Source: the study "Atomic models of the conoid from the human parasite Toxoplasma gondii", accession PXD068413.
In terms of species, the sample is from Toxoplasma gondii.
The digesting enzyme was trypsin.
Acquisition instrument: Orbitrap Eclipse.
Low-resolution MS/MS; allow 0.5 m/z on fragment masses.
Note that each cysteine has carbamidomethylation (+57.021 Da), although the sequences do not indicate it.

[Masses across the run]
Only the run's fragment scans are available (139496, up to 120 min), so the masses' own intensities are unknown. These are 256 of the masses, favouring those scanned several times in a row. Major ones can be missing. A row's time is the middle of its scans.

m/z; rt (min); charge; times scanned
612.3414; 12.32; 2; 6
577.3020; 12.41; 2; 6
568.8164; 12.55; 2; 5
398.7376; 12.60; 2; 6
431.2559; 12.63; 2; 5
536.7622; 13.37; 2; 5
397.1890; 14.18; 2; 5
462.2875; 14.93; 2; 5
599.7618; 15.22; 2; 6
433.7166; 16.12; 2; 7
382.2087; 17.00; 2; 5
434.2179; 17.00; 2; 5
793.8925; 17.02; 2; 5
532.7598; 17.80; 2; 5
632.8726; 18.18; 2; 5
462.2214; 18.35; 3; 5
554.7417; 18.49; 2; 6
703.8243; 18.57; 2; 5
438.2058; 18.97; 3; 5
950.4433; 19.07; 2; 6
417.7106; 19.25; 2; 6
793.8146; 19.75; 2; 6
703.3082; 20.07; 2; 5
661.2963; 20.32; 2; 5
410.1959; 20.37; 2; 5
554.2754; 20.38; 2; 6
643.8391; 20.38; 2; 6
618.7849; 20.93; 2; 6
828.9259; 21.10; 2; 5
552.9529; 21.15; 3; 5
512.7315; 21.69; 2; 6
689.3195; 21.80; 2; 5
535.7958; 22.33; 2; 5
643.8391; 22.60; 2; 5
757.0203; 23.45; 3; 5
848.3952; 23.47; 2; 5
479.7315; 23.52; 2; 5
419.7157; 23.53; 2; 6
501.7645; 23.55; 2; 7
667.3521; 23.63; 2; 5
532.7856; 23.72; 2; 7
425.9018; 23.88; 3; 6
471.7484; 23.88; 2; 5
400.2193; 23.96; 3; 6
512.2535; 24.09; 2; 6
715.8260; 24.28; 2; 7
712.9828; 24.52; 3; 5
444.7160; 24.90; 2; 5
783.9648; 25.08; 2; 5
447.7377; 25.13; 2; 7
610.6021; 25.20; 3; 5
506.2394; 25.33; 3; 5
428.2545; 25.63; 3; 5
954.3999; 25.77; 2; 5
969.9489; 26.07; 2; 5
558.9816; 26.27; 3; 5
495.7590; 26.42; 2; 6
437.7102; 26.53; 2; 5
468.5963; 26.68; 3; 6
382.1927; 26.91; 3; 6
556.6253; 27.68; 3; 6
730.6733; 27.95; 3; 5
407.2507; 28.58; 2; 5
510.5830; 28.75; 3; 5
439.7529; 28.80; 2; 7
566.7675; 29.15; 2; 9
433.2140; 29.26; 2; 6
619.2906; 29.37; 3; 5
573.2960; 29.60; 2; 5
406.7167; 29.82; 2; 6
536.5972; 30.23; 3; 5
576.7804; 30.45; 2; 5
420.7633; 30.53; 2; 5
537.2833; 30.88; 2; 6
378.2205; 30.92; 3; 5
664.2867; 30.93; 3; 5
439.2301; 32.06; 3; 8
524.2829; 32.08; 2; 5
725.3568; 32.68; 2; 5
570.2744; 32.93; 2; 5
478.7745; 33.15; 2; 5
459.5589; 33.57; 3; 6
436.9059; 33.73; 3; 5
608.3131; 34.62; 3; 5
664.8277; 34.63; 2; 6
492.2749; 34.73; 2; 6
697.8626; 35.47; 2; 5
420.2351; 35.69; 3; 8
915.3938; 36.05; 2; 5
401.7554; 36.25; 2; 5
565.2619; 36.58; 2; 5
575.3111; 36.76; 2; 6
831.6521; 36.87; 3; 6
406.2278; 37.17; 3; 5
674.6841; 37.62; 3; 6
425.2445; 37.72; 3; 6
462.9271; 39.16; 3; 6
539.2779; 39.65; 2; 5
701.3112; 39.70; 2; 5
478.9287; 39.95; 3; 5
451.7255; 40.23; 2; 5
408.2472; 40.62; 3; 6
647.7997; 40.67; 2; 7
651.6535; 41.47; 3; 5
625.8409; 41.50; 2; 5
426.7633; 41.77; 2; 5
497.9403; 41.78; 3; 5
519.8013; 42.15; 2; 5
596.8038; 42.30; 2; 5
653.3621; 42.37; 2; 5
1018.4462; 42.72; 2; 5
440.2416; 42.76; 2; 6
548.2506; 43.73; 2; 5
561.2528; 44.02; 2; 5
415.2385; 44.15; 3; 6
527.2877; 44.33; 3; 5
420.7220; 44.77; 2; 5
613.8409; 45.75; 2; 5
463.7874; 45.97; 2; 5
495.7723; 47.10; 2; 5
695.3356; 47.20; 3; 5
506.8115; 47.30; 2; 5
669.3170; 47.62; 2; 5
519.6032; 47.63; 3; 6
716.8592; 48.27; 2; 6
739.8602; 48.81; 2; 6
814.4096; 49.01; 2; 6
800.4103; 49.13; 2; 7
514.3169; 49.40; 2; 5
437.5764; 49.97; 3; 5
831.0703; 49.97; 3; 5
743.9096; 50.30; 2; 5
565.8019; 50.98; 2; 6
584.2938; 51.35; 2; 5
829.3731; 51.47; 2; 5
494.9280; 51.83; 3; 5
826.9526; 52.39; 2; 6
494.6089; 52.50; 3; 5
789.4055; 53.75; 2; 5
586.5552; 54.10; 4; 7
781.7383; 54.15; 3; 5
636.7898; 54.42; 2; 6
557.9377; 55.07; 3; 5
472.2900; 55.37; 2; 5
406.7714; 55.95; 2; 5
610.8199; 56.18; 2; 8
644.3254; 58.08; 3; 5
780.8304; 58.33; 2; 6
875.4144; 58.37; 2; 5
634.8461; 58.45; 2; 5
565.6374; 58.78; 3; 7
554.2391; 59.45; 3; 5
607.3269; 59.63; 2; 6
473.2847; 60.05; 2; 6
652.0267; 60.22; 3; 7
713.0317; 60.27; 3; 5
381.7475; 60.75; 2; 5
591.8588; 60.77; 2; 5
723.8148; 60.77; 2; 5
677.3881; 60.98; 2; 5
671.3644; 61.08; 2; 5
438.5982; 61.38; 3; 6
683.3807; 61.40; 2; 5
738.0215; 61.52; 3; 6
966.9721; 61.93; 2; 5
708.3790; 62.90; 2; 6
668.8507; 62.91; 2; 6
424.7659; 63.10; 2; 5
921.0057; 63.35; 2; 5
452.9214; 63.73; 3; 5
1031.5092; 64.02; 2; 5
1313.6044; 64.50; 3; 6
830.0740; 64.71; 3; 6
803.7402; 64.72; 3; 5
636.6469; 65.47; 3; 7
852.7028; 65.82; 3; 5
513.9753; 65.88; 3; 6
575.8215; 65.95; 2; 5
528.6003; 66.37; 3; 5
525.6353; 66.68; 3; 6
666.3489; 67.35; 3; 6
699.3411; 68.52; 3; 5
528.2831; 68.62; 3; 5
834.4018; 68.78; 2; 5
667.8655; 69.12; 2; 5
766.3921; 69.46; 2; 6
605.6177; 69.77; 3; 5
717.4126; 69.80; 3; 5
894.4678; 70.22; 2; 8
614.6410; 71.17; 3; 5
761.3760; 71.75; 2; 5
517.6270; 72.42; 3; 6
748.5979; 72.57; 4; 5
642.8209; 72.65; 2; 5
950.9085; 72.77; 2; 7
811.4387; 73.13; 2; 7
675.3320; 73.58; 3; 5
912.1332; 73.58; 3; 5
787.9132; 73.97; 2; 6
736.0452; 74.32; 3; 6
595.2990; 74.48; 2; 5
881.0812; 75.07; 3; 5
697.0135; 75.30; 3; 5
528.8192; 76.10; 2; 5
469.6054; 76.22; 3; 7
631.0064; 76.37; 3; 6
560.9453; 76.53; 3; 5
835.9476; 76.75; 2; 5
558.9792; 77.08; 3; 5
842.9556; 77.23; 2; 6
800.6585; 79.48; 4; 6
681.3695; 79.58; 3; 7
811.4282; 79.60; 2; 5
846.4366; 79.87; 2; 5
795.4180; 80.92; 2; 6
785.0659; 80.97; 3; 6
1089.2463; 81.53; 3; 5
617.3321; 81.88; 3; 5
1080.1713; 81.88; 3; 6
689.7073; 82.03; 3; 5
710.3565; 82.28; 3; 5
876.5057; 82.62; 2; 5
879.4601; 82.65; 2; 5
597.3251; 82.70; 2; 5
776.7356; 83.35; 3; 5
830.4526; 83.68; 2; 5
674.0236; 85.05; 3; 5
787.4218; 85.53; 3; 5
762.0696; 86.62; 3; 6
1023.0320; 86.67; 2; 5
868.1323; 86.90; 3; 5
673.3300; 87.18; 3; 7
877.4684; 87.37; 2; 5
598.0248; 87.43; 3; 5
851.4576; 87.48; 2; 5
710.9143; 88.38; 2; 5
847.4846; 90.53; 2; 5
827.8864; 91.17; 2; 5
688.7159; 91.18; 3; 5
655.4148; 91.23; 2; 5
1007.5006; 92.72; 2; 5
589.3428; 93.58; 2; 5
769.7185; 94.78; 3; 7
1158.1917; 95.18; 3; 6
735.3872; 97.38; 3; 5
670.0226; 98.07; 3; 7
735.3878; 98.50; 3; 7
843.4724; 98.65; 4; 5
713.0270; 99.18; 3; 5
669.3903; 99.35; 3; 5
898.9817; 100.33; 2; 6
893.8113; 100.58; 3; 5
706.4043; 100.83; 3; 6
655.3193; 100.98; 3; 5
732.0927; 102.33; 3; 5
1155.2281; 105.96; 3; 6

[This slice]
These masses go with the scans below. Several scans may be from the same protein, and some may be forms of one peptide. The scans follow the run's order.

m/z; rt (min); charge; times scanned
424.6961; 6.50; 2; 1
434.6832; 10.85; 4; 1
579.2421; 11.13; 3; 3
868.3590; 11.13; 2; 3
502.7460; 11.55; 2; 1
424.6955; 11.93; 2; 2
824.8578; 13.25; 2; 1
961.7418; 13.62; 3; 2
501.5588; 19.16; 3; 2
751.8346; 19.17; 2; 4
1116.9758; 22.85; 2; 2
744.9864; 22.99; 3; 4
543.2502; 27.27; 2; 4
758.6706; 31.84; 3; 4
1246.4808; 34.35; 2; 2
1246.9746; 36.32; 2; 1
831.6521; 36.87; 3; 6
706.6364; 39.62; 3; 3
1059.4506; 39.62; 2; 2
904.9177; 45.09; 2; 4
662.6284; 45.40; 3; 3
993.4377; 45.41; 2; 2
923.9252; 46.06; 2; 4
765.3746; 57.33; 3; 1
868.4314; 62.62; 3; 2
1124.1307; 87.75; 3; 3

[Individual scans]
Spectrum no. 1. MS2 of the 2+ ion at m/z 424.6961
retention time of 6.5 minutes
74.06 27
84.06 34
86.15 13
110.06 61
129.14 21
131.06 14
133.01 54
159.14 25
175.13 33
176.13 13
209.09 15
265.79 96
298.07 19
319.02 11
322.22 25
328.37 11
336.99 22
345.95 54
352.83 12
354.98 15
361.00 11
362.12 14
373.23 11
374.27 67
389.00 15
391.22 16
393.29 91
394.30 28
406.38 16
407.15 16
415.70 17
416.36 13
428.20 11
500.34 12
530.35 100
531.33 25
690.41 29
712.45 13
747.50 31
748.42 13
Proposed sequence: TGCHAFR
Estimated confidence: very strong
Fragment assignments:
m/z 74.06: a1+
m/z 110.06: imm H
m/z 131.06: a2+
m/z 159.14: b2+
m/z 175.13: y1+
m/z 265.79: y4++
m/z 319.02: b3+
m/z 322.22: y2+
m/z 345.95: y5++
m/z 374.27: y6++
m/z 393.29: y3+
m/z 394.30: y3+ isotope
m/z 415.70: prec-H2O++
m/z 428.20: a4+
m/z 530.35: y4+
m/z 531.33: y4+ isotope
m/z 690.41: y5+
m/z 747.50: y6+
m/z 748.42: y6+ isotope

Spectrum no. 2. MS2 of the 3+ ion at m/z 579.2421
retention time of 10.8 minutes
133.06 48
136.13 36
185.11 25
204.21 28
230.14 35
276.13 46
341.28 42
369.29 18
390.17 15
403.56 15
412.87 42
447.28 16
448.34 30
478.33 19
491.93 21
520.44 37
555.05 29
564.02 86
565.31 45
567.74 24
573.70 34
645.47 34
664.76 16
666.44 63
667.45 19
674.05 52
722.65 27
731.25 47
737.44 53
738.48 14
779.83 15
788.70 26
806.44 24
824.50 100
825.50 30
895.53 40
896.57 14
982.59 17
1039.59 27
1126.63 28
Proposed sequence: CDNGYSGSASATSHHGK
Estimated confidence: very strong
Fragment assignments:
m/z 133.06: a1+
m/z 136.13: imm Y
m/z 204.21: y2+
m/z 276.13: b2+
m/z 341.28: y3+
m/z 369.29: y7++
m/z 390.17: b3+
m/z 412.87: y8++
m/z 447.28: b4+
m/z 448.34: y9++
m/z 478.33: y4+
m/z 491.93: y10++
m/z 520.44: y11++
m/z 555.05: y12-H2O++
m/z 564.02: y12++
m/z 565.31: y5+
m/z 573.70: prec-H2O+++
m/z 645.47: y13++
m/z 666.44: y6+
m/z 667.45: y6+ isotope
m/z 674.05: y14++
m/z 731.25: y15++
m/z 737.44: y7+
m/z 738.48: y7+ isotope
m/z 788.70: y16++
m/z 806.44: y8-H2O+
m/z 824.50: y8+
m/z 825.50: y8+ isotope
m/z 895.53: y9+
m/z 896.57: y9+ isotope
m/z 982.59: y10+
m/z 1039.59: y11+
m/z 1126.63: y12+

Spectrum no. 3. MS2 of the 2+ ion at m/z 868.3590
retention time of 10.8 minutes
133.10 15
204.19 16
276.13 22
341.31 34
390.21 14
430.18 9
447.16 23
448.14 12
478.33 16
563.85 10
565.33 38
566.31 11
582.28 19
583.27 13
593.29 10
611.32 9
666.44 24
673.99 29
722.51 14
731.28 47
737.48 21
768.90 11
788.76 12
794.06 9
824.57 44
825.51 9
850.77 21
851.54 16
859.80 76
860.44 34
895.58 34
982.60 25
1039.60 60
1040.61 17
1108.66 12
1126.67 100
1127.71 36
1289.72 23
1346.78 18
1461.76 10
Same neutral mass as scan 2, in a different charge state and at about the same time. Shared peaks include scan 2's y9+, y10+, y11+, y12+, y12++, y14++, y15++ and y16++.
Proposed sequence: CDNGYSGSASATSHHGK
Estimated confidence: very strong
Fragment assignments:
m/z 133.10: a1+
m/z 204.19: y2+
m/z 276.13: b2+
m/z 341.31: y3+
m/z 390.21: b3+
m/z 430.18: b4-NH3+
m/z 447.16: b4+
m/z 478.33: y4+
m/z 563.85: y12++
m/z 565.33: y5+
m/z 566.31: y5+ isotope
m/z 582.28: a5+
m/z 593.29: b5-NH3+
m/z 666.44: y6+
m/z 673.99: y14++
m/z 731.28: y15++
m/z 737.48: y7+
m/z 788.76: y16++
m/z 824.57: y8+
m/z 825.51: y8+ isotope
m/z 859.80: prec-H2O++
m/z 895.58: y9+
m/z 982.60: y10+
m/z 1039.60: y11+
m/z 1040.61: y11+ isotope
m/z 1108.66: y12-H2O+
m/z 1126.67: y12+
m/z 1127.71: y12+ isotope
m/z 1289.72: y13+
m/z 1346.78: y14+

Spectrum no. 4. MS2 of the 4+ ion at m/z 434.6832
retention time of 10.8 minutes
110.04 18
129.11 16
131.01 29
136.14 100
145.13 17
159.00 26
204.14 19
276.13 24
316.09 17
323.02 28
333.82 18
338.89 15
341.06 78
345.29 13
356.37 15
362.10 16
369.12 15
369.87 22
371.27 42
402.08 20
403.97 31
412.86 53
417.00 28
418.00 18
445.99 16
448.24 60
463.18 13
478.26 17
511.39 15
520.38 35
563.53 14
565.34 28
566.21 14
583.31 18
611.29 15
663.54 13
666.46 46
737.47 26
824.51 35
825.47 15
The same neutral mass as scan 3, at another charge and at about the same time. Recurring here: that scan's b2+, y2+, y3+, y4+, y5+, y6+, y7+ and y8+.
Proposed sequence: CDNGYSGSASATSHHGK
Estimated confidence: very strong
Fragment assignments:
m/z 110.04: imm H
m/z 129.11: y1-H2O+
m/z 136.14: imm Y
m/z 204.14: y2+
m/z 276.13: b2+
m/z 333.82: y6++
m/z 341.06: y3+
m/z 362.10: a3+
m/z 412.86: y8++
m/z 448.24: y9++
m/z 478.26: y4+
m/z 520.38: y11++
m/z 565.34: y5+
m/z 566.21: y5+ isotope
m/z 666.46: y6+
m/z 737.47: y7+
m/z 824.51: y8+
m/z 825.47: y8+ isotope

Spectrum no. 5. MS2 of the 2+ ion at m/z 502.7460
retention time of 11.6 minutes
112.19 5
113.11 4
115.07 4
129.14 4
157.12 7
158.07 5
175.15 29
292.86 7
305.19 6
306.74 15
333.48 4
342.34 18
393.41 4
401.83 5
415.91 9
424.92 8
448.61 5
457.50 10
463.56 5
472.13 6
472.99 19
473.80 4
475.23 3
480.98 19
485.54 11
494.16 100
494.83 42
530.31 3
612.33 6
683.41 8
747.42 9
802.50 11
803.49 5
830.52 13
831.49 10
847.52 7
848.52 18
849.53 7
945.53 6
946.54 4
Compared with scan 1, this peptide measures about 156.10 Da heavier. The peaks in common include scan 1's y1+, y3+, y4+ and y6+. Moved by the same mass: that scan's b3+ to 475.23 (b4+ here).
Proposed sequence: RTGCHAFR
Estimated confidence: very strong
Fragment assignments:
m/z 129.14: a1+
m/z 157.12: y1-H2O+
m/z 175.15: y1+
m/z 305.19: y2-NH3+
m/z 306.74: b5++
m/z 342.34: b6++
m/z 393.41: y3+
m/z 415.91: b7++ or y7-H2O++
m/z 424.92: y7++
m/z 475.23: b4+
m/z 494.16: prec-H2O++
m/z 530.31: y4+
m/z 612.33: b5+
m/z 683.41: b6+
m/z 747.42: y6+
m/z 802.50: a7+
m/z 830.52: b7+
m/z 848.52: y7+
m/z 849.53: y7+ isotope

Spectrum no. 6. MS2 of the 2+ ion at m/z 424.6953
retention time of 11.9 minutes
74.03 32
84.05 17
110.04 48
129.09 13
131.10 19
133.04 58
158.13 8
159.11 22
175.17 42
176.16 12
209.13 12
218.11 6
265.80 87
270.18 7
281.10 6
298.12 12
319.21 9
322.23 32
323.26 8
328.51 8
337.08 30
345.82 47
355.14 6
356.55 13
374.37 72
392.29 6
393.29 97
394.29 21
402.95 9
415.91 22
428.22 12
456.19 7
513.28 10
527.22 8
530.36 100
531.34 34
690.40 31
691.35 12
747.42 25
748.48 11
The same precursor as scan 1, but 5 min later. Recurring here: that scan's y2+, y3+, y4+, y4++, y5+, y5++, y6+ and y6++.
Proposed sequence: TGCHAFR
Estimated confidence: very strong
Fragment assignments:
m/z 74.03: a1+
m/z 110.04: imm H
m/z 131.10: a2+
m/z 158.13: y1-NH3+
m/z 159.11: b2+
m/z 175.17: y1+
m/z 265.80: y4++
m/z 319.21: b3+
m/z 322.23: y2+
m/z 345.82: y5++
m/z 374.37: y6++
m/z 393.29: y3+
m/z 394.29: y3+ isotope
m/z 415.91: prec-H2O++
m/z 428.22: a4+
m/z 456.19: b4+
m/z 513.28: y4-NH3+
m/z 527.22: b5+
m/z 530.36: y4+
m/z 531.34: y4+ isotope
m/z 690.40: y5+
m/z 691.35: y5+ isotope
m/z 747.42: y6+
m/z 748.48: y6+ isotope

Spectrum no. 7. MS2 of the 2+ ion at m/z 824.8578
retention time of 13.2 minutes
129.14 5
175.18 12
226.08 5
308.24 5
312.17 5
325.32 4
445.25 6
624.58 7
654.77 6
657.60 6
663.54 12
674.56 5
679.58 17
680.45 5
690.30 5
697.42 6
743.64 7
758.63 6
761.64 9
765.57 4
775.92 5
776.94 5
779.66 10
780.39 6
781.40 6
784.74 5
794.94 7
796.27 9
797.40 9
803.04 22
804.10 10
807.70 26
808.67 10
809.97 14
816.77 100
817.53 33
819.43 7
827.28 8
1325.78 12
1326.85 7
Proposed sequence: TGCHAFRENCSPGR
Estimated confidence: strong
Fragment assignments:
m/z 175.18: y1+
m/z 312.17: y3-NH3+
m/z 690.30: y6+
m/z 816.77: prec-NH3++
m/z 819.43: y7+

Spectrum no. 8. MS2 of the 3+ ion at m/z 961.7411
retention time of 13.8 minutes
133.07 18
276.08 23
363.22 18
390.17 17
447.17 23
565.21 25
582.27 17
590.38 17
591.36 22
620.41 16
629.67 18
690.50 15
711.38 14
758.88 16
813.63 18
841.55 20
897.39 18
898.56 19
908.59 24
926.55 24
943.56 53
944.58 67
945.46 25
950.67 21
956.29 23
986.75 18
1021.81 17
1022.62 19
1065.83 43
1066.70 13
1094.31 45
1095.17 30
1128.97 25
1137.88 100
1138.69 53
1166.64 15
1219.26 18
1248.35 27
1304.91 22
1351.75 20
Compared with scan 2, the neutral mass is about 1147.50 Da heavier. Recurring here: scan 2's b3+ and b4+. Shifted by that mass, divided by the ion's charge: scan 2's y2+ to 1351.75 (y14+ here), y8++ to 986.75 (y20++ here), y9++ to 1021.81 (y21++ here), y10++ to 1065.83 (y22++ here), y11++ to 1094.31 (y23++ here).
Proposed sequence: CDNGYSGSASATSHHGKGESGSEGSLSEK
Estimated confidence: very strong
Fragment assignments:
m/z 133.07: a1+
m/z 276.08: b2+ or y2+
m/z 363.22: y3+
m/z 390.17: b3+
m/z 447.17: b4+
m/z 582.27: a5+
m/z 620.41: y6+
m/z 758.88: y24+++
m/z 813.63: y16++
m/z 898.56: y18-H2O++
m/z 908.59: y28+++
m/z 986.75: y20++
m/z 1021.81: y21++
m/z 1065.83: y22++
m/z 1094.31: y23++
m/z 1137.88: y24++
m/z 1166.64: y12+
m/z 1219.26: y25++
m/z 1304.91: y27++ or b27++
m/z 1351.75: y14+

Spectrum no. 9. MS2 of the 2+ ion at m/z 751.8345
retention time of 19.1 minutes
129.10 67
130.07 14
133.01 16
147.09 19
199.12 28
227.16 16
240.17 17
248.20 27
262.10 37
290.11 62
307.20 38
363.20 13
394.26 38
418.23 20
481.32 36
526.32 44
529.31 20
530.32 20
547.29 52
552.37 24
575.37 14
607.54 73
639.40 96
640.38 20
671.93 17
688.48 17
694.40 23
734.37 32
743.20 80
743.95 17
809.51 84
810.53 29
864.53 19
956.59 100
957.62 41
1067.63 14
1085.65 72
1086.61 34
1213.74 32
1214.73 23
Proposed sequence: CEKEFGISASSCK
Estimated confidence: very strong
Fragment assignments:
m/z 133.01: a1+
m/z 147.09: y1+
m/z 262.10: a2+
m/z 290.11: b2+
m/z 307.20: y2+
m/z 394.26: y3+
m/z 418.23: b3+
m/z 481.32: y4+
m/z 529.31: b4-H2O+
m/z 547.29: b4+
m/z 552.37: y5+
m/z 607.54: y11++
m/z 639.40: y6+
m/z 640.38: y6+ isotope
m/z 671.93: y12++
m/z 694.40: b5+
m/z 734.37: b6-NH3+
m/z 743.20: prec-H2O++
m/z 809.51: y8+
m/z 810.53: y8+ isotope
m/z 864.53: b7+
m/z 956.59: y9+
m/z 957.62: y9+ isotope
m/z 1067.63: y10-H2O+
m/z 1085.65: y10+
m/z 1086.61: y10+ isotope
m/z 1213.74: y11+
m/z 1214.73: y11+ isotope

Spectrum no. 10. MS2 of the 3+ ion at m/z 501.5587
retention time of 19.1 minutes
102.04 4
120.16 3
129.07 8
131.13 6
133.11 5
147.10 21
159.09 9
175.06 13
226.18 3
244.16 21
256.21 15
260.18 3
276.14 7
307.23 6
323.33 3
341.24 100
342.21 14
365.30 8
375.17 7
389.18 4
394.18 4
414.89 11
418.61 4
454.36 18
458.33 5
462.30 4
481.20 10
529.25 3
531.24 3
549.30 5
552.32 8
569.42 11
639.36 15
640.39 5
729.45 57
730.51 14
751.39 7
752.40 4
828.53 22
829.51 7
Same neutral mass as scan 9, in a different charge state and at about the same time. Recurring here: that scan's y1+, y2+, y3+, y4+, y5+ and y6+.
Proposed sequence: CEKEFGISASSCK
Estimated confidence: very strong
Fragment assignments:
m/z 120.16: imm F
m/z 129.07: y1-H2O+
m/z 133.11: a1+
m/z 147.10: y1+
m/z 307.23: y2+
m/z 394.18: y3+
m/z 481.20: y4+
m/z 529.25: b4-H2O+
m/z 552.32: y5+
m/z 639.36: y6+
m/z 640.39: y6+ isotope
m/z 751.39: b6+

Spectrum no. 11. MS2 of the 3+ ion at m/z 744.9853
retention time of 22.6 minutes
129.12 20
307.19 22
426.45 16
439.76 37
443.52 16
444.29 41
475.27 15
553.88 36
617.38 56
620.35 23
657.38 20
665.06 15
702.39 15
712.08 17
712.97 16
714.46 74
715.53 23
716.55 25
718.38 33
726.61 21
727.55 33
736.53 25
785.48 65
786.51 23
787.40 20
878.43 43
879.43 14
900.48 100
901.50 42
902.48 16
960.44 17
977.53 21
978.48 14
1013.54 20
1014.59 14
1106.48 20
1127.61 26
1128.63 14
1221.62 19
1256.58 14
Proposed sequence: CDKNAECVENLDAGGGVHCK
Estimated confidence: very strong
Fragment assignments:
m/z 129.12: y1-H2O+
m/z 307.19: y2+
m/z 439.76: b7++
m/z 444.29: y3+
m/z 553.88: b9++
m/z 657.38: y6+
m/z 714.46: y7+
m/z 715.53: y7+ isotope
m/z 718.38: b6+
m/z 785.48: y8+
m/z 786.51: y8+ isotope
m/z 878.43: b7+
m/z 879.43: b7+ isotope
m/z 900.48: y9+
m/z 901.50: y9+ isotope
m/z 960.44: b8-NH3+
m/z 977.53: b8+
m/z 978.48: b8+ isotope
m/z 1013.54: y10+
m/z 1014.59: y10+ isotope
m/z 1106.48: b9+
m/z 1127.61: y11+
m/z 1128.63: y11+ isotope
m/z 1256.58: y12+

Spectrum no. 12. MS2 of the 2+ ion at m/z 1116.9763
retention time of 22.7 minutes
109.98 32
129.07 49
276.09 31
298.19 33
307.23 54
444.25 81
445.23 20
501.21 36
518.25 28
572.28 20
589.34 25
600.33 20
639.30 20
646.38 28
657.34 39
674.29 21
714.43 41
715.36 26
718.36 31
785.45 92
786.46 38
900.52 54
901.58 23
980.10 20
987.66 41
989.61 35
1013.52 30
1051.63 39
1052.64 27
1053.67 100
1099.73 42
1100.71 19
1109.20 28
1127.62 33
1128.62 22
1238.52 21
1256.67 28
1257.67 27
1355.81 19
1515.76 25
The same neutral mass as scan 11, at another charge and at about the same time. The peaks in common include scan 11's y3+, y6+, y7+, y8+, y9+, y10+, y11+ and y12+.
Proposed sequence: CDKNAECVENLDAGGGVHCK
Estimated confidence: very strong
Fragment assignments:
m/z 109.98: imm H
m/z 276.09: b2+
m/z 307.23: y2+
m/z 444.25: y3+
m/z 445.23: y3+ isotope
m/z 501.21: b4-NH3+
m/z 518.25: b4+
m/z 572.28: b5-NH3+
m/z 589.34: b5+
m/z 600.33: y5+
m/z 639.30: y6-H2O+
m/z 657.34: y6+
m/z 714.43: y7+
m/z 718.36: b6+
m/z 785.45: y8+
m/z 786.46: y8+ isotope
m/z 900.52: y9+
m/z 901.58: y9+ isotope
m/z 1013.52: y10+
m/z 1127.62: y11+
m/z 1128.62: y11+ isotope
m/z 1256.67: y12+
m/z 1257.67: y12+ isotope
m/z 1355.81: y13+
m/z 1515.76: y14+

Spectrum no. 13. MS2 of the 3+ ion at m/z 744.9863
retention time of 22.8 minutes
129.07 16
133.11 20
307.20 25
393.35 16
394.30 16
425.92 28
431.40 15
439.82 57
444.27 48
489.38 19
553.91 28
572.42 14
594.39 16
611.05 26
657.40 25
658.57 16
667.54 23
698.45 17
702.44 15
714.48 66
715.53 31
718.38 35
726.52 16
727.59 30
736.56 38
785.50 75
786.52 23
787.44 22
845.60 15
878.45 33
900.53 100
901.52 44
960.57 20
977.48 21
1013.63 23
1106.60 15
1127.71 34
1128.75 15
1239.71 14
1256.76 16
Same neutral mass as scan 12, in a different charge state and at about the same time. The peaks in common include that scan's y3+, y6+, y7+, y8+, y9+, y10+, y11+ and y12+.
Proposed sequence: CDKNAECVENLDAGGGVHCK
Estimated confidence: very strong
Fragment assignments:
m/z 133.11: a1+
m/z 307.20: y2+
m/z 393.35: y8++
m/z 439.82: b7++
m/z 444.27: y3+
m/z 489.38: b8++
m/z 553.91: b9++
m/z 572.42: b5-NH3+
m/z 611.05: b10++ or y17+++
m/z 657.40: y6+
m/z 667.54: b11++
m/z 714.48: y7+
m/z 715.53: y7+ isotope
m/z 718.38: b6+
m/z 785.50: y8+
m/z 786.52: y8+ isotope
m/z 878.45: b7+
m/z 900.53: y9+
m/z 901.52: y9+ isotope
m/z 960.57: b8-NH3+
m/z 977.48: b8+
m/z 1013.63: y10+
m/z 1106.60: b9+
m/z 1127.71: y11+
m/z 1128.75: y11+ isotope
m/z 1256.76: y12+

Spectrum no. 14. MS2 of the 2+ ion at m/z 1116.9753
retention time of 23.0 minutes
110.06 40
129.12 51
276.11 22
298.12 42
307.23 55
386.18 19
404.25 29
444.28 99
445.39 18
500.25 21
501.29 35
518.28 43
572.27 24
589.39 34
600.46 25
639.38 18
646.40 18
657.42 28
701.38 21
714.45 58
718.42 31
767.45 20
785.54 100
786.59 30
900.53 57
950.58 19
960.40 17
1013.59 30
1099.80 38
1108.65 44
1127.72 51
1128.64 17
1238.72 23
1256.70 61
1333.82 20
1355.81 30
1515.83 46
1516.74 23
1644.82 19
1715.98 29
Same neutral mass as scan 13, at another charge and at about the same time. Recurring here: that scan's y3+, y6+, y7+, y8+, y9+, y10+, y11+ and y12+.
Proposed sequence: CDKNAECVENLDAGGGVHCK
Estimated confidence: very strong
Fragment assignments:
m/z 110.06: imm H
m/z 276.11: b2+
m/z 307.23: y2+
m/z 386.18: b3-H2O+
m/z 404.25: b3+
m/z 444.28: y3+
m/z 445.39: y3+ isotope
m/z 500.25: b4-H2O+
m/z 501.29: b4-NH3+
m/z 518.28: b4+
m/z 572.27: b5-NH3+
m/z 589.39: b5+
m/z 600.46: y5+
m/z 639.38: y6-H2O+
m/z 657.42: y6+
m/z 701.38: b6-NH3+
m/z 714.45: y7+
m/z 718.42: b6+
m/z 767.45: y8-H2O+
m/z 785.54: y8+
m/z 786.59: y8+ isotope
m/z 900.53: y9+
m/z 960.40: b8-NH3+
m/z 1013.59: y10+
m/z 1127.72: y11+
m/z 1128.64: y11+ isotope
m/z 1238.72: y12-H2O+
m/z 1256.70: y12+
m/z 1333.82: b11+
m/z 1355.81: y13+
m/z 1515.83: y14+
m/z 1516.74: y14+ isotope
m/z 1644.82: y15+
m/z 1715.98: y16+

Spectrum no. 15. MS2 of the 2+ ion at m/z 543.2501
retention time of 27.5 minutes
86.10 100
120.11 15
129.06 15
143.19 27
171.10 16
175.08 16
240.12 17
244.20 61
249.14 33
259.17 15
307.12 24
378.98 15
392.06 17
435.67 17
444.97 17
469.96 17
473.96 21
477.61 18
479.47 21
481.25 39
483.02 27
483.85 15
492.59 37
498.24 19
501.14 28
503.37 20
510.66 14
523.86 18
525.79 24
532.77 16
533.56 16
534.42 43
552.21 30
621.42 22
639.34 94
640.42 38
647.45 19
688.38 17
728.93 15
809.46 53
Against scan 10, this peptide measures about 417.17 Da lighter. Recurring here: that scan's y2+, y4+, y5+ and y6+.
Proposed sequence: EFGISASSCK
Estimated confidence: very strong
Fragment assignments:
m/z 86.10: imm L/I
m/z 120.11: imm F
m/z 129.06: y1-H2O+
m/z 249.14: a2+
m/z 259.17: b2-H2O+
m/z 307.12: y2+
m/z 481.25: y4+
m/z 534.42: prec-H2O++
m/z 552.21: y5+
m/z 639.34: y6+
m/z 640.42: y6+ isotope
m/z 809.46: y8+

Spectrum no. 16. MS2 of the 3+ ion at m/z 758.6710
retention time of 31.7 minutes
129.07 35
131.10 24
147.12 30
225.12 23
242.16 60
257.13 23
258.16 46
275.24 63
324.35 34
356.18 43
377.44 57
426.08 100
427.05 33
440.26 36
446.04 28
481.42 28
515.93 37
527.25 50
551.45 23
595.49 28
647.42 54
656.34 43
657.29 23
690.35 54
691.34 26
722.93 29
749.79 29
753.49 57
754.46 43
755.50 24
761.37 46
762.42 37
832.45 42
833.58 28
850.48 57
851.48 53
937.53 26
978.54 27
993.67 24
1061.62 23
Proposed sequence: CKDGFVGTGLTCSEDPCSKR
Estimated confidence: strong
Fragment assignments:
m/z 324.35: y5++
m/z 647.42: y5+
m/z 978.54: y8+
m/z 993.67: y18++

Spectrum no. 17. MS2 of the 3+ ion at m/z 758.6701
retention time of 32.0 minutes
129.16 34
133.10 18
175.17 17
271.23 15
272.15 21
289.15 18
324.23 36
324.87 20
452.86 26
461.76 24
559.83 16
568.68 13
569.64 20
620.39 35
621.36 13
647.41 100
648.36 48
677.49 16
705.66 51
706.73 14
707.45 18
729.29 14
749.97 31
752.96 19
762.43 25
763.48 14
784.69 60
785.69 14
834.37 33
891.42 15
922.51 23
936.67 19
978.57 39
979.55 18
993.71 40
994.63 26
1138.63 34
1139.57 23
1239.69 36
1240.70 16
The same precursor as scan 16 and at about the same time. The peaks in common include that scan's y5+, y5++, y8+ and y18++.
Proposed sequence: CKDGFVGTGLTCSEDPCSKR
Estimated confidence: very strong
Fragment assignments:
m/z 133.10: a1+
m/z 175.17: y1+
m/z 271.23: b2-H2O+
m/z 272.15: b2-NH3+
m/z 289.15: b2+
m/z 324.23: y5++
m/z 461.76: b9++
m/z 559.83: b11-H2O++
m/z 568.68: b11++
m/z 620.39: y10++
m/z 647.41: y5+
m/z 648.36: y5+ isotope
m/z 705.66: y12++
m/z 707.45: b6+
m/z 752.96: prec-H2O+++
m/z 762.43: y6+
m/z 763.48: y6+ isotope
m/z 784.69: y14++
m/z 834.37: y15++
m/z 891.42: y7+
m/z 922.51: b9+
m/z 978.57: y8+
m/z 979.55: y8+ isotope
m/z 993.71: y18++
m/z 1138.63: y9+
m/z 1139.57: y9+ isotope
m/z 1239.69: y10+
m/z 1240.70: y10+ isotope

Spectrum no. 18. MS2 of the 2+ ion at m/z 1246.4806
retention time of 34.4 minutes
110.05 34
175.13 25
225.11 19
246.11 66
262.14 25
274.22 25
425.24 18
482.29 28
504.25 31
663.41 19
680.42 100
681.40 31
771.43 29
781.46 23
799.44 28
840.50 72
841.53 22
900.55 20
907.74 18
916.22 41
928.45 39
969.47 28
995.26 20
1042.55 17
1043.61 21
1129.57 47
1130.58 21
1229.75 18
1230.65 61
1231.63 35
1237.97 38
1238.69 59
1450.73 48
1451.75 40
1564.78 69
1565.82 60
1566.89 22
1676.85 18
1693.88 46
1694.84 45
Proposed sequence: CIDDASHENGYTCECPTGYSR
Estimated confidence: very strong
Fragment assignments:
m/z 110.05: imm H
m/z 175.13: y1+
m/z 246.11: a2+
m/z 262.14: y2+
m/z 274.22: b2+
m/z 425.24: y3+
m/z 482.29: y4+
m/z 504.25: b4+
m/z 663.41: y6-NH3+
m/z 680.42: y6+
m/z 681.40: y6+ isotope
m/z 771.43: a7+
m/z 781.46: b7-H2O+
m/z 799.44: b7+
m/z 840.50: y7+
m/z 841.53: y7+ isotope
m/z 900.55: a8+
m/z 916.22: y15++
m/z 928.45: b8+
m/z 969.47: y8+
m/z 995.26: y17++
m/z 1042.55: b9+
m/z 1043.61: y18-H2O++
m/z 1129.57: y9+
m/z 1130.58: y9+ isotope
m/z 1230.65: y10+
m/z 1231.63: y10+ isotope
m/z 1237.97: prec-H2O++
m/z 1450.73: y12+
m/z 1451.75: y12+ isotope
m/z 1564.78: y13+
m/z 1565.82: y13+ isotope
m/z 1693.88: y14+
m/z 1694.84: y14+ isotope

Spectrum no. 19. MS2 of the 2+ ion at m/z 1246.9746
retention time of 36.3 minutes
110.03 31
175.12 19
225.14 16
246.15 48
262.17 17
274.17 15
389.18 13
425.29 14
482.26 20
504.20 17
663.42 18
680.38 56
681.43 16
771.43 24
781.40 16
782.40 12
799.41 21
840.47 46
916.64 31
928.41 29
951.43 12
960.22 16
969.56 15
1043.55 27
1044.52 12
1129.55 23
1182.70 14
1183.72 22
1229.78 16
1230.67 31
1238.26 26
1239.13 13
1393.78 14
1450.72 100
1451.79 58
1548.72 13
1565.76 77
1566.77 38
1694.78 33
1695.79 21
Against scan 18, this peptide measures about 0.99 Da heavier. Shared peaks include that scan's y4+, y6+, y7+, y8+, y9+, y10+, y12+ and y15++.
Proposed sequence: CIDDASHEN[Deamidated]GYTCECPTGYSR
Estimated confidence: very strong
Fragment assignments:
m/z 110.03: imm H
m/z 175.12: y1+
m/z 246.15: a2+
m/z 262.17: y2+
m/z 274.17: b2+
m/z 389.18: b3+
m/z 425.29: y3+
m/z 482.26: y4+
m/z 504.20: b4+
m/z 663.42: y6-NH3+
m/z 680.38: y6+
m/z 681.43: y6+ isotope
m/z 771.43: a7+
m/z 781.40: b7-H2O+
m/z 799.41: b7+
m/z 840.47: y7+
m/z 916.64: y15++
m/z 928.41: b8+
m/z 960.22: y16++
m/z 969.56: y8+
m/z 1043.55: b9+
m/z 1044.52: b9+ isotope
m/z 1129.55: y9+
m/z 1230.67: y10+
m/z 1238.26: prec-H2O++
m/z 1393.78: y11+
m/z 1450.72: y12+
m/z 1451.79: y12+ isotope
m/z 1548.72: y13-NH3+
m/z 1565.76: y13+
m/z 1566.77: y13+ isotope
m/z 1694.78: y14+
m/z 1695.79: y14+ isotope

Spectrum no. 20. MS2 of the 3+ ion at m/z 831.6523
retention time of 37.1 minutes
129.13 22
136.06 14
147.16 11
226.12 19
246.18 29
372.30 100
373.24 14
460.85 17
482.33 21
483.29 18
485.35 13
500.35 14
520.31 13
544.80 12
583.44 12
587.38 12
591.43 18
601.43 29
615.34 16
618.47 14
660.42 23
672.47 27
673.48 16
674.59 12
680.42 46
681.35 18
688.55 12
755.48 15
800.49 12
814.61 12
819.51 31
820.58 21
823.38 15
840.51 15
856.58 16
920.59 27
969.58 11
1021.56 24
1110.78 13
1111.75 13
The same neutral mass as scan 19, at another charge. Recurring here: that scan's y4+, y6+, y7+ and y8+.
Proposed sequence: CIDDASHEN[Deamidated]GYTCECPTGYSR
Estimated confidence: weak
Fragment assignments:
m/z 136.06: imm Y
m/z 246.18: a2+
m/z 482.33: y4+
m/z 485.35: y8++
m/z 583.44: y5+
m/z 680.42: y6+
m/z 681.35: y6+ isotope
m/z 688.55: y11-H2O++
m/z 823.38: y7-NH3+
m/z 840.51: y7+
m/z 969.58: y8+
m/z 1110.78: y19++

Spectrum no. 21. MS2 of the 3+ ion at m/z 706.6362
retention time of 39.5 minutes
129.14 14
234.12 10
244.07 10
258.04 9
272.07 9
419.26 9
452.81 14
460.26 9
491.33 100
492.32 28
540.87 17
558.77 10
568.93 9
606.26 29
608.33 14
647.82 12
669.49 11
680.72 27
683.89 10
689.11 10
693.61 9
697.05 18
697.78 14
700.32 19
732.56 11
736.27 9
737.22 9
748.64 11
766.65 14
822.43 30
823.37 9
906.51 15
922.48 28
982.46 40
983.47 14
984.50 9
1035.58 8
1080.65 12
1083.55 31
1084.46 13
Against scan 17, the neutral mass is about 156.10 Da lighter. The peaks in common include scan 17's b9+ and b11++. Moved by the same mass: that scan's y5+ to 491.33 (y4+ here), y6+ to 606.26 (y5+ here), y8+ to 822.43 (y7+ here), y9+ to 982.46 (y8+ here), y10+ to 1083.55 (y9+ here).
Proposed sequence: CKDGFVGTGLTCSEDPCSK
Estimated confidence: strong
Fragment assignments:
m/z 129.14: y1-H2O+
m/z 234.12: y2+
m/z 452.81: b9-H2O++
m/z 491.33: y4+
m/z 492.32: y4+ isotope
m/z 568.93: b11++
m/z 606.26: y5+
m/z 608.33: b5+
m/z 822.43: y7+
m/z 823.37: y7+ isotope
m/z 906.51: y17-H2O++
m/z 922.48: b9+
m/z 982.46: y8+
m/z 983.47: y8+ isotope
m/z 1035.58: b10+
m/z 1083.55: y9+
m/z 1084.46: y9+ isotope

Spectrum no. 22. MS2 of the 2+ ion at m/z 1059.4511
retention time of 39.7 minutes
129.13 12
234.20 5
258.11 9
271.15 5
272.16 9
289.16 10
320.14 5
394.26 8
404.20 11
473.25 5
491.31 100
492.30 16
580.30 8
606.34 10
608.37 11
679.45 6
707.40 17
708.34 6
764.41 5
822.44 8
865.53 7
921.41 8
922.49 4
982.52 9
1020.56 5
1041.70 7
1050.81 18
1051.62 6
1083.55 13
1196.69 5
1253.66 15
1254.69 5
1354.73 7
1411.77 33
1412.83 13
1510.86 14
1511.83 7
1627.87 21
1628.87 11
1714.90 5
Same neutral mass as scan 21, at another charge and at about the same time. Recurring here: that scan's b5+, b9+, y2+, y4+, y5+, y7+, y8+ and y9+.
Proposed sequence: CKDGFVGTGLTCSEDPCSK
Estimated confidence: very strong
Fragment assignments:
m/z 129.13: y1-H2O+
m/z 234.20: y2+
m/z 271.15: b2-H2O+
m/z 272.16: b2-NH3+
m/z 289.16: b2+
m/z 394.26: y3+
m/z 404.20: b3+
m/z 473.25: y4-H2O+
m/z 491.31: y4+
m/z 492.30: y4+ isotope
m/z 580.30: a5+
m/z 606.34: y5+
m/z 608.37: b5+
m/z 679.45: a6+
m/z 707.40: b6+
m/z 708.34: b6+ isotope
m/z 764.41: b7+
m/z 822.44: y7+
m/z 865.53: b8+
m/z 922.49: b9+
m/z 982.52: y8+
m/z 1050.81: prec-H2O++
m/z 1083.55: y9+
m/z 1196.69: y10+
m/z 1253.66: y11+
m/z 1254.69: y11+ isotope
m/z 1354.73: y12+
m/z 1411.77: y13+
m/z 1412.83: y13+ isotope
m/z 1510.86: y14+
m/z 1511.83: y14+ isotope
m/z 1627.87: b15+
m/z 1628.87: b15+ isotope
m/z 1714.90: y16+

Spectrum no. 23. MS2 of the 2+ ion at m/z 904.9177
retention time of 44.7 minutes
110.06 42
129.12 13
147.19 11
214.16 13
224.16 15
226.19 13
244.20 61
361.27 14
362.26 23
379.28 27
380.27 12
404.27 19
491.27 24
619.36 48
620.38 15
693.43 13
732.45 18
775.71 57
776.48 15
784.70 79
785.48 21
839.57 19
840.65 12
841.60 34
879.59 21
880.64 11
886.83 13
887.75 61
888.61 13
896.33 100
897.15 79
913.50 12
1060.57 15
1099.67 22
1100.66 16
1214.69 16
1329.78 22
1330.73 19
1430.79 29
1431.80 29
Proposed sequence: QLHTDN[Deamidated]GYFIGASCPK
Estimated confidence: very strong
Fragment assignments:
m/z 110.06: imm H
m/z 129.12: y1-H2O+
m/z 147.19: y1+
m/z 214.16: a2+
m/z 224.16: b2-H2O+
m/z 226.19: y2-H2O+
m/z 244.20: y2+
m/z 361.27: b3-H2O+
m/z 362.26: b3-NH3+
m/z 379.28: b3+
m/z 404.27: y3+
m/z 491.27: y4+
m/z 619.36: y6+
m/z 620.38: y6+ isotope
m/z 693.43: b6-NH3+
m/z 732.45: y7+
m/z 784.70: y14++
m/z 879.59: y8+
m/z 880.64: y8+ isotope
m/z 896.33: prec-H2O++
m/z 913.50: b8-NH3+
m/z 1060.57: b9-NH3+
m/z 1099.67: y10+
m/z 1100.66: y10+ isotope
m/z 1214.69: y11+
m/z 1329.78: y12+
m/z 1330.73: y12+ isotope
m/z 1430.79: y13+
m/z 1431.80: y13+ isotope

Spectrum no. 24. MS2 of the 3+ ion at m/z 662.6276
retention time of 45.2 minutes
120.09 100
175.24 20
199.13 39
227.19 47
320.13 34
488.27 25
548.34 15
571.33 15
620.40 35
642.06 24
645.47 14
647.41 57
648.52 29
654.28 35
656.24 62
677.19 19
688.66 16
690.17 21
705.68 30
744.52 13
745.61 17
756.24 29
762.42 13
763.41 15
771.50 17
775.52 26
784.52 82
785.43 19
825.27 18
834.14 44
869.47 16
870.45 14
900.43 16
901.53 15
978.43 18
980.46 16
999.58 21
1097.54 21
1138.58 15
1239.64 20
Compared with scan 17, the neutral mass is about 288.13 Da lighter. Recurring here: that scan's y6+, y8+, y9+, y10+, y10++, y12++, y14++ and y15++.
Proposed sequence: DGFVGTGLTCSEDPCSKR
Estimated confidence: very strong
Fragment assignments:
m/z 120.09: imm F
m/z 175.24: y1+
m/z 320.13: b3+
m/z 548.34: b11++
m/z 620.40: y10++
m/z 647.41: y5+
m/z 648.52: y5+ isotope
m/z 677.19: y11++
m/z 705.68: y12++
m/z 744.52: y6-H2O+
m/z 756.24: y13++
m/z 762.42: y6+
m/z 775.52: y14-H2O++
m/z 784.52: y14++
m/z 834.14: y15++
m/z 978.43: y8+
m/z 1138.58: y9+
m/z 1239.64: y10+

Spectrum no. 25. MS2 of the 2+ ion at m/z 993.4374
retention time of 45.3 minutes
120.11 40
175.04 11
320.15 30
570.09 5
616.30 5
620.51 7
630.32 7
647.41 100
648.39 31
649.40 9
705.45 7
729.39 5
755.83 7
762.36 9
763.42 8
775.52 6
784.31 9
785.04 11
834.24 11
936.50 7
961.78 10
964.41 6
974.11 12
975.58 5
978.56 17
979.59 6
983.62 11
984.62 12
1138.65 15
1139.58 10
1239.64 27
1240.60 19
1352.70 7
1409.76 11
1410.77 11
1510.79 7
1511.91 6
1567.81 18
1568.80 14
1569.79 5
Same neutral mass as scan 24, at another charge and at about the same time. Recurring here: scan 24's y8+, y9+, y10+, y10++, y12++, y13++, y14++ and y15++.
Proposed sequence: DGFVGTGLTCSEDPCSKR
Estimated confidence: very strong
Fragment assignments:
m/z 120.11: imm F
m/z 175.04: y1+
m/z 320.15: b3+
m/z 570.09: y9++
m/z 616.30: b7-H2O+
m/z 620.51: y10++
m/z 630.32: y5-NH3+
m/z 647.41: y5+
m/z 648.39: y5+ isotope
m/z 705.45: y12++
m/z 729.39: b8-H2O+
m/z 755.83: y13++
m/z 762.36: y6+
m/z 775.52: y14-H2O++
m/z 784.31: y14++
m/z 834.24: y15++
m/z 978.56: y8+
m/z 979.59: y8+ isotope
m/z 984.62: prec-H2O++
m/z 1138.65: y9+
m/z 1139.58: y9+ isotope
m/z 1239.64: y10+
m/z 1240.60: y10+ isotope
m/z 1352.70: y11+
m/z 1409.76: y12+
m/z 1410.77: y12+ isotope
m/z 1510.79: y13+
m/z 1511.91: y13+ isotope
m/z 1567.81: y14+
m/z 1568.80: y14+ isotope

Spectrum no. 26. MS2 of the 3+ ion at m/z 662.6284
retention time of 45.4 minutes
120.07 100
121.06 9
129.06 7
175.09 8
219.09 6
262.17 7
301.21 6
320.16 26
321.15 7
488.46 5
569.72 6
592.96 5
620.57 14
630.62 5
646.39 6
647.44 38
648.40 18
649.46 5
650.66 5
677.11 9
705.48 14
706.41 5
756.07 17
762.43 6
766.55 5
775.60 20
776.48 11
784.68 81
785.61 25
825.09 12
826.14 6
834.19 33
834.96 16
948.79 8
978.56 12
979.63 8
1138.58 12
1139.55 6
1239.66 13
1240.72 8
The same precursor as scan 24 and at about the same time. The peaks in common include that scan's y9+, y10+, y10++, y11++, y12++, y13++, y14++ and y15++.
Proposed sequence: DGFVGTGLTCSEDPCSKR
Estimated confidence: very strong
Fragment assignments:
m/z 120.07: imm F
m/z 175.09: y1+
m/z 320.16: b3+
m/z 569.72: y9++
m/z 620.57: y10++
m/z 647.44: y5+
m/z 648.40: y5+ isotope
m/z 677.11: y11++
m/z 705.48: y12++
m/z 756.07: y13++
m/z 762.43: y6+
m/z 775.60: y14-H2O++
m/z 784.68: y14++
m/z 825.09: y15-H2O++
m/z 834.19: y15++
m/z 978.56: y8+
m/z 979.63: y8+ isotope
m/z 1138.58: y9+
m/z 1139.55: y9+ isotope
m/z 1239.66: y10+
m/z 1240.72: y10+ isotope

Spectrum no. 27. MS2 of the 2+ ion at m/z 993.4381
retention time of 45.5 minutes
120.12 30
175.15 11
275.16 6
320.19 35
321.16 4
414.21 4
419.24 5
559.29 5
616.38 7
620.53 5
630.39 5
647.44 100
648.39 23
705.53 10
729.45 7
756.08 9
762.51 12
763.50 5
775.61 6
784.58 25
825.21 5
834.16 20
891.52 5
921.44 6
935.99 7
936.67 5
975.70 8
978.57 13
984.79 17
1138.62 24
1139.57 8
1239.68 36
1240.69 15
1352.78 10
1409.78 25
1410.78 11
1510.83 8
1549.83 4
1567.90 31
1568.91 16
The same neutral mass as scan 24, in a different charge state and at about the same time. Shared peaks include that scan's y8+, y9+, y10+, y10++, y12++, y13++, y14++ and y15++.
Proposed sequence: DGFVGTGLTCSEDPCSKR
Estimated confidence: very strong
Fragment assignments:
m/z 120.12: imm F
m/z 175.15: y1+
m/z 320.19: b3+
m/z 419.24: b4+
m/z 559.29: b6-H2O+
m/z 616.38: b7-H2O+
m/z 620.53: y10++
m/z 630.39: y5-NH3+
m/z 647.44: y5+
m/z 648.39: y5+ isotope
m/z 705.53: y12++
m/z 729.45: b8-H2O+
m/z 756.08: y13++
m/z 762.51: y6+
m/z 763.50: y6+ isotope
m/z 775.61: y14-H2O++
m/z 784.58: y14++
m/z 825.21: y15-H2O++
m/z 834.16: y15++
m/z 891.52: y7+
m/z 935.99: y17++
m/z 978.57: y8+
m/z 984.79: prec-H2O++
m/z 1138.62: y9+
m/z 1139.57: y9+ isotope
m/z 1239.68: y10+
m/z 1240.69: y10+ isotope
m/z 1352.78: y11+
m/z 1409.78: y12+
m/z 1410.78: y12+ isotope
m/z 1510.83: y13+
m/z 1549.83: y14-H2O+
m/z 1567.90: y14+
m/z 1568.91: y14+ isotope

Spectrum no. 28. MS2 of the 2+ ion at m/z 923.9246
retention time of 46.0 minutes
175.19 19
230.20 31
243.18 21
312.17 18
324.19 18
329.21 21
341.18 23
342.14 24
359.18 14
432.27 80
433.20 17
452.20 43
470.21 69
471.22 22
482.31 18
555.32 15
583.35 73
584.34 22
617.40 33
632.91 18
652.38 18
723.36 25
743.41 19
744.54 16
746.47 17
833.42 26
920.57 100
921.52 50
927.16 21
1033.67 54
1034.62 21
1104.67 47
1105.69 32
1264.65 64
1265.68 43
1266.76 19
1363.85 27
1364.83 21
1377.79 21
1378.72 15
Proposed sequence: [Gln->pyro-Glu]-QETQLCAISSEGKPCR
Estimated confidence: very strong
Fragment assignments:
m/z 175.19: y1+
m/z 324.19: b3-H2O+
m/z 342.14: b3+
m/z 432.27: y3+
m/z 433.20: y3+ isotope
m/z 452.20: b4-H2O+
m/z 470.21: b4+
m/z 471.22: b4+ isotope
m/z 555.32: a5+
m/z 583.35: b5+
m/z 584.34: b5+ isotope
m/z 617.40: y5+
m/z 632.91: y11++
m/z 743.41: b6+
m/z 746.47: y6+
m/z 833.42: y7+
m/z 920.57: y8+
m/z 921.52: y8+ isotope
m/z 1033.67: y9+
m/z 1034.62: y9+ isotope
m/z 1104.67: y10+
m/z 1105.69: y10+ isotope
m/z 1264.65: y11+
m/z 1265.68: y11+ isotope
m/z 1377.79: y12+
m/z 1378.72: y12+ isotope

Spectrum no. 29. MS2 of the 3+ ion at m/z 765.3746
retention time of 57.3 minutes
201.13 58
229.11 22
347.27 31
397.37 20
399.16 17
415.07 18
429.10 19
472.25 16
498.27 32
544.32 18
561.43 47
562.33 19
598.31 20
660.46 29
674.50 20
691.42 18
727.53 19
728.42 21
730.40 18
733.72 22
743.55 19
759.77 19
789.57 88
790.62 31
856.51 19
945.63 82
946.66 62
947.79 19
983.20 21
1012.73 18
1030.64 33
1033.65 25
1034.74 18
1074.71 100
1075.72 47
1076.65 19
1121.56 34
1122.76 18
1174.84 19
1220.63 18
Proposed sequence: EVTSKAEESCVEGVEVTLAEK
Estimated confidence: strong
Fragment assignments:
m/z 201.13: a2+
m/z 229.11: b2+
m/z 347.27: y3+
m/z 544.32: y5-NH3+
m/z 561.43: y5+
m/z 562.33: y5+ isotope
m/z 598.31: b6-H2O+
m/z 660.46: y6+
m/z 727.53: b7-H2O+
m/z 728.42: b7-NH3+
m/z 759.77: prec-H2O+++
m/z 789.57: y7+
m/z 790.62: y7+ isotope
m/z 856.51: b8-H2O+
m/z 945.63: y9+
m/z 946.66: y9+ isotope
m/z 983.20: y18++
m/z 1033.65: y19++
m/z 1074.71: b20++ or y10+
m/z 1121.56: b10+
m/z 1122.76: b10+ isotope
m/z 1220.63: b11+

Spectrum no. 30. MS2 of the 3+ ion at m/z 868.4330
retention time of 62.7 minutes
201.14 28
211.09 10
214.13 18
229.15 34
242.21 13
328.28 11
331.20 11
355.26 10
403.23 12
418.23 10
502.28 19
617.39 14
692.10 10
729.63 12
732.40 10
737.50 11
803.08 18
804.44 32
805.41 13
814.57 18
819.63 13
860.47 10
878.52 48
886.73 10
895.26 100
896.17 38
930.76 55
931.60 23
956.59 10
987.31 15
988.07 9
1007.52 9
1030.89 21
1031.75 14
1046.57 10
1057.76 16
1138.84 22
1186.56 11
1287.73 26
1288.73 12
Proposed sequence: EVVSESLAPSFAVTETHSSVQSPSK
Estimated confidence: very strong
Fragment assignments:
m/z 211.09: b2-H2O+
m/z 229.15: b2+
m/z 328.28: b3+
m/z 331.20: y3+
m/z 418.23: y4+
m/z 729.63: y14++
m/z 732.40: y7+
m/z 803.08: y15++
m/z 819.63: y8+
m/z 895.26: y17++
m/z 930.76: y18++
m/z 956.59: y9+
m/z 987.31: y19++
m/z 1030.89: y20++
m/z 1057.76: y10+
m/z 1138.84: y22++
m/z 1186.56: y11+
m/z 1287.73: y12+
m/z 1288.73: y12+ isotope

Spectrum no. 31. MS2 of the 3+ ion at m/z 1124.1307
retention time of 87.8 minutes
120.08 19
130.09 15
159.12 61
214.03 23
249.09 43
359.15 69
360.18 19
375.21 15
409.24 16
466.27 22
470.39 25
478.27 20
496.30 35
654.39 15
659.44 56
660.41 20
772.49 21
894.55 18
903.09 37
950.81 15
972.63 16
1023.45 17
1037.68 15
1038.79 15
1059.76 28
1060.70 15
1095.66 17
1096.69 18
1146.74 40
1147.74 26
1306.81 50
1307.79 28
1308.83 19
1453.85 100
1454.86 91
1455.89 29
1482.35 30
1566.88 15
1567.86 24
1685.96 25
Proposed sequence: TM[Oxidation]CGPGGCGEFCSSNWIFCSSSLIYHPDK
Estimated confidence: very strong
Fragment assignments:
m/z 120.08: imm F
m/z 130.09: y1-NH3+
m/z 159.12: imm W
m/z 249.09: b2+
m/z 359.15: y3+
m/z 360.18: y3+ isotope
m/z 409.24: b3+
m/z 466.27: b4+
m/z 478.27: y4-H2O+
m/z 496.30: y4+
m/z 659.44: y5+
m/z 660.41: y5+ isotope
m/z 772.49: y6+
m/z 894.55: b9+
m/z 903.09: b16++
m/z 972.63: y8+
m/z 1023.45: b10+
m/z 1059.76: y9+
m/z 1060.70: y9+ isotope
m/z 1146.74: y10+
m/z 1147.74: y10+ isotope
m/z 1306.81: y11+
m/z 1307.79: y11+ isotope
m/z 1453.85: y12+
m/z 1454.86: y12+ isotope
m/z 1566.88: y13+

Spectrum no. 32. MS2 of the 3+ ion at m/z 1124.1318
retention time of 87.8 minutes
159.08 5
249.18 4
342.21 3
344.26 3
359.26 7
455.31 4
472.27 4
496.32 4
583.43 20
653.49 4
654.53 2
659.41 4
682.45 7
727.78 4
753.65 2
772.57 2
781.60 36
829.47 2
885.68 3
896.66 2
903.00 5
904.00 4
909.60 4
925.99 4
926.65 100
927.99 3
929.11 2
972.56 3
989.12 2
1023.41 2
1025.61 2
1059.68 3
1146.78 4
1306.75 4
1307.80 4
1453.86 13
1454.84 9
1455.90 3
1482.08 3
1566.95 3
The same precursor as scan 31 and at about the same time. Recurring here: that scan's y5+, y6+, y8+, y9+, y10+, y11+, y12+ and y13+.
Proposed sequence: TM[Oxidation]CGPGGCGEFCSSNWIFCSSSLIYHPDK
Estimated confidence: very strong
Fragment assignments:
m/z 159.08: imm W
m/z 249.18: b2+
m/z 342.21: y3-NH3+
m/z 359.26: y3+
m/z 496.32: y4+
m/z 659.41: y5+
m/z 772.57: y6+
m/z 885.68: y7+
m/z 903.00: b16++
m/z 972.56: y8+
m/z 1023.41: b10+
m/z 1059.68: y9+
m/z 1146.78: y10+
m/z 1306.75: y11+
m/z 1307.80: y11+ isotope
m/z 1453.86: y12+
m/z 1454.84: y12+ isotope
m/z 1566.95: y13+

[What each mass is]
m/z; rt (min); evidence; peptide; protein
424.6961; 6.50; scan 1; TGCHAFR; MIC3
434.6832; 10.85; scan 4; CDNGYSGSASATSHHGK; MIC3
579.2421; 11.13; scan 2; CDNGYSGSASATSHHGK; MIC3
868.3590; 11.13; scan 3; CDNGYSGSASATSHHGK; MIC3
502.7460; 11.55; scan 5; RTGCHAFR; MIC3
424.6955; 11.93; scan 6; TGCHAFR; MIC3
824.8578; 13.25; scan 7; TGCHAFRENCSPGR; MIC3
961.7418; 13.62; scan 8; CDNGYSGSASATSHHGKGESGSEGSLSEK; MIC3
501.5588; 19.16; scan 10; CEKEFGISASSCK; MIC3
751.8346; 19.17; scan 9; CEKEFGISASSCK; MIC3
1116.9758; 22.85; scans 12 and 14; CDKNAECVENLDAGGGVHCK; MIC3
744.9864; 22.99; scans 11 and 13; CDKNAECVENLDAGGGVHCK; MIC3
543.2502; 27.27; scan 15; EFGISASSCK; MIC3
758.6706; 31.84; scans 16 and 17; CKDGFVGTGLTCSEDPCSKR; MIC3
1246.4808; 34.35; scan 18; CIDDASHENGYTCECPTGYSR; MIC3
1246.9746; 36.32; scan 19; CIDDASHEN[Deamidated]GYTCECPTGYSR; MIC3
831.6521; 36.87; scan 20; CIDDASHEN[Deamidated]GYTCECPTGYSR (uncertain); MIC3, if the peptide is right
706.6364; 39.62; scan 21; CKDGFVGTGLTCSEDPCSK; MIC3
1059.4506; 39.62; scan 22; CKDGFVGTGLTCSEDPCSK; MIC3
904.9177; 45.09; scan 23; QLHTDN[Deamidated]GYFIGASCPK; MIC3
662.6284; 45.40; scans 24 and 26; DGFVGTGLTCSEDPCSKR; MIC3
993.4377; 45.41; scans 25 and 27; DGFVGTGLTCSEDPCSKR; MIC3
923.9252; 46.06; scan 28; [Gln->pyro-Glu]-QETQLCAISSEGKPCR; MIC3
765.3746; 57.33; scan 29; EVTSKAEESCVEGVEVTLAEK; MIC3
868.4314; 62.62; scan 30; EVVSESLAPSFAVTETHSSVQSPSK; MIC3
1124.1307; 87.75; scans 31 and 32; TM[Oxidation]CGPGGCGEFCSSNWIFCSSSLIYHPDK; MIC3

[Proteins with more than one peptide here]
- Scans 1, 2, 3, 4, 5, 6, 7, 8, 9, 10, 11, 12, 13, 14, 15, 16, 17, 18, 19, 21, 22, 23, 24, 25, 26, 27, 28, 29, 30, 31 and 32: 17 peptides of Micronemal protein 3 (MIC3, A0A7J6KDB0). These scans cover residues 46-86, 89-104, 111-139, 154-193 and 234-332 of its 383 residues. Scan 20 may belong here too.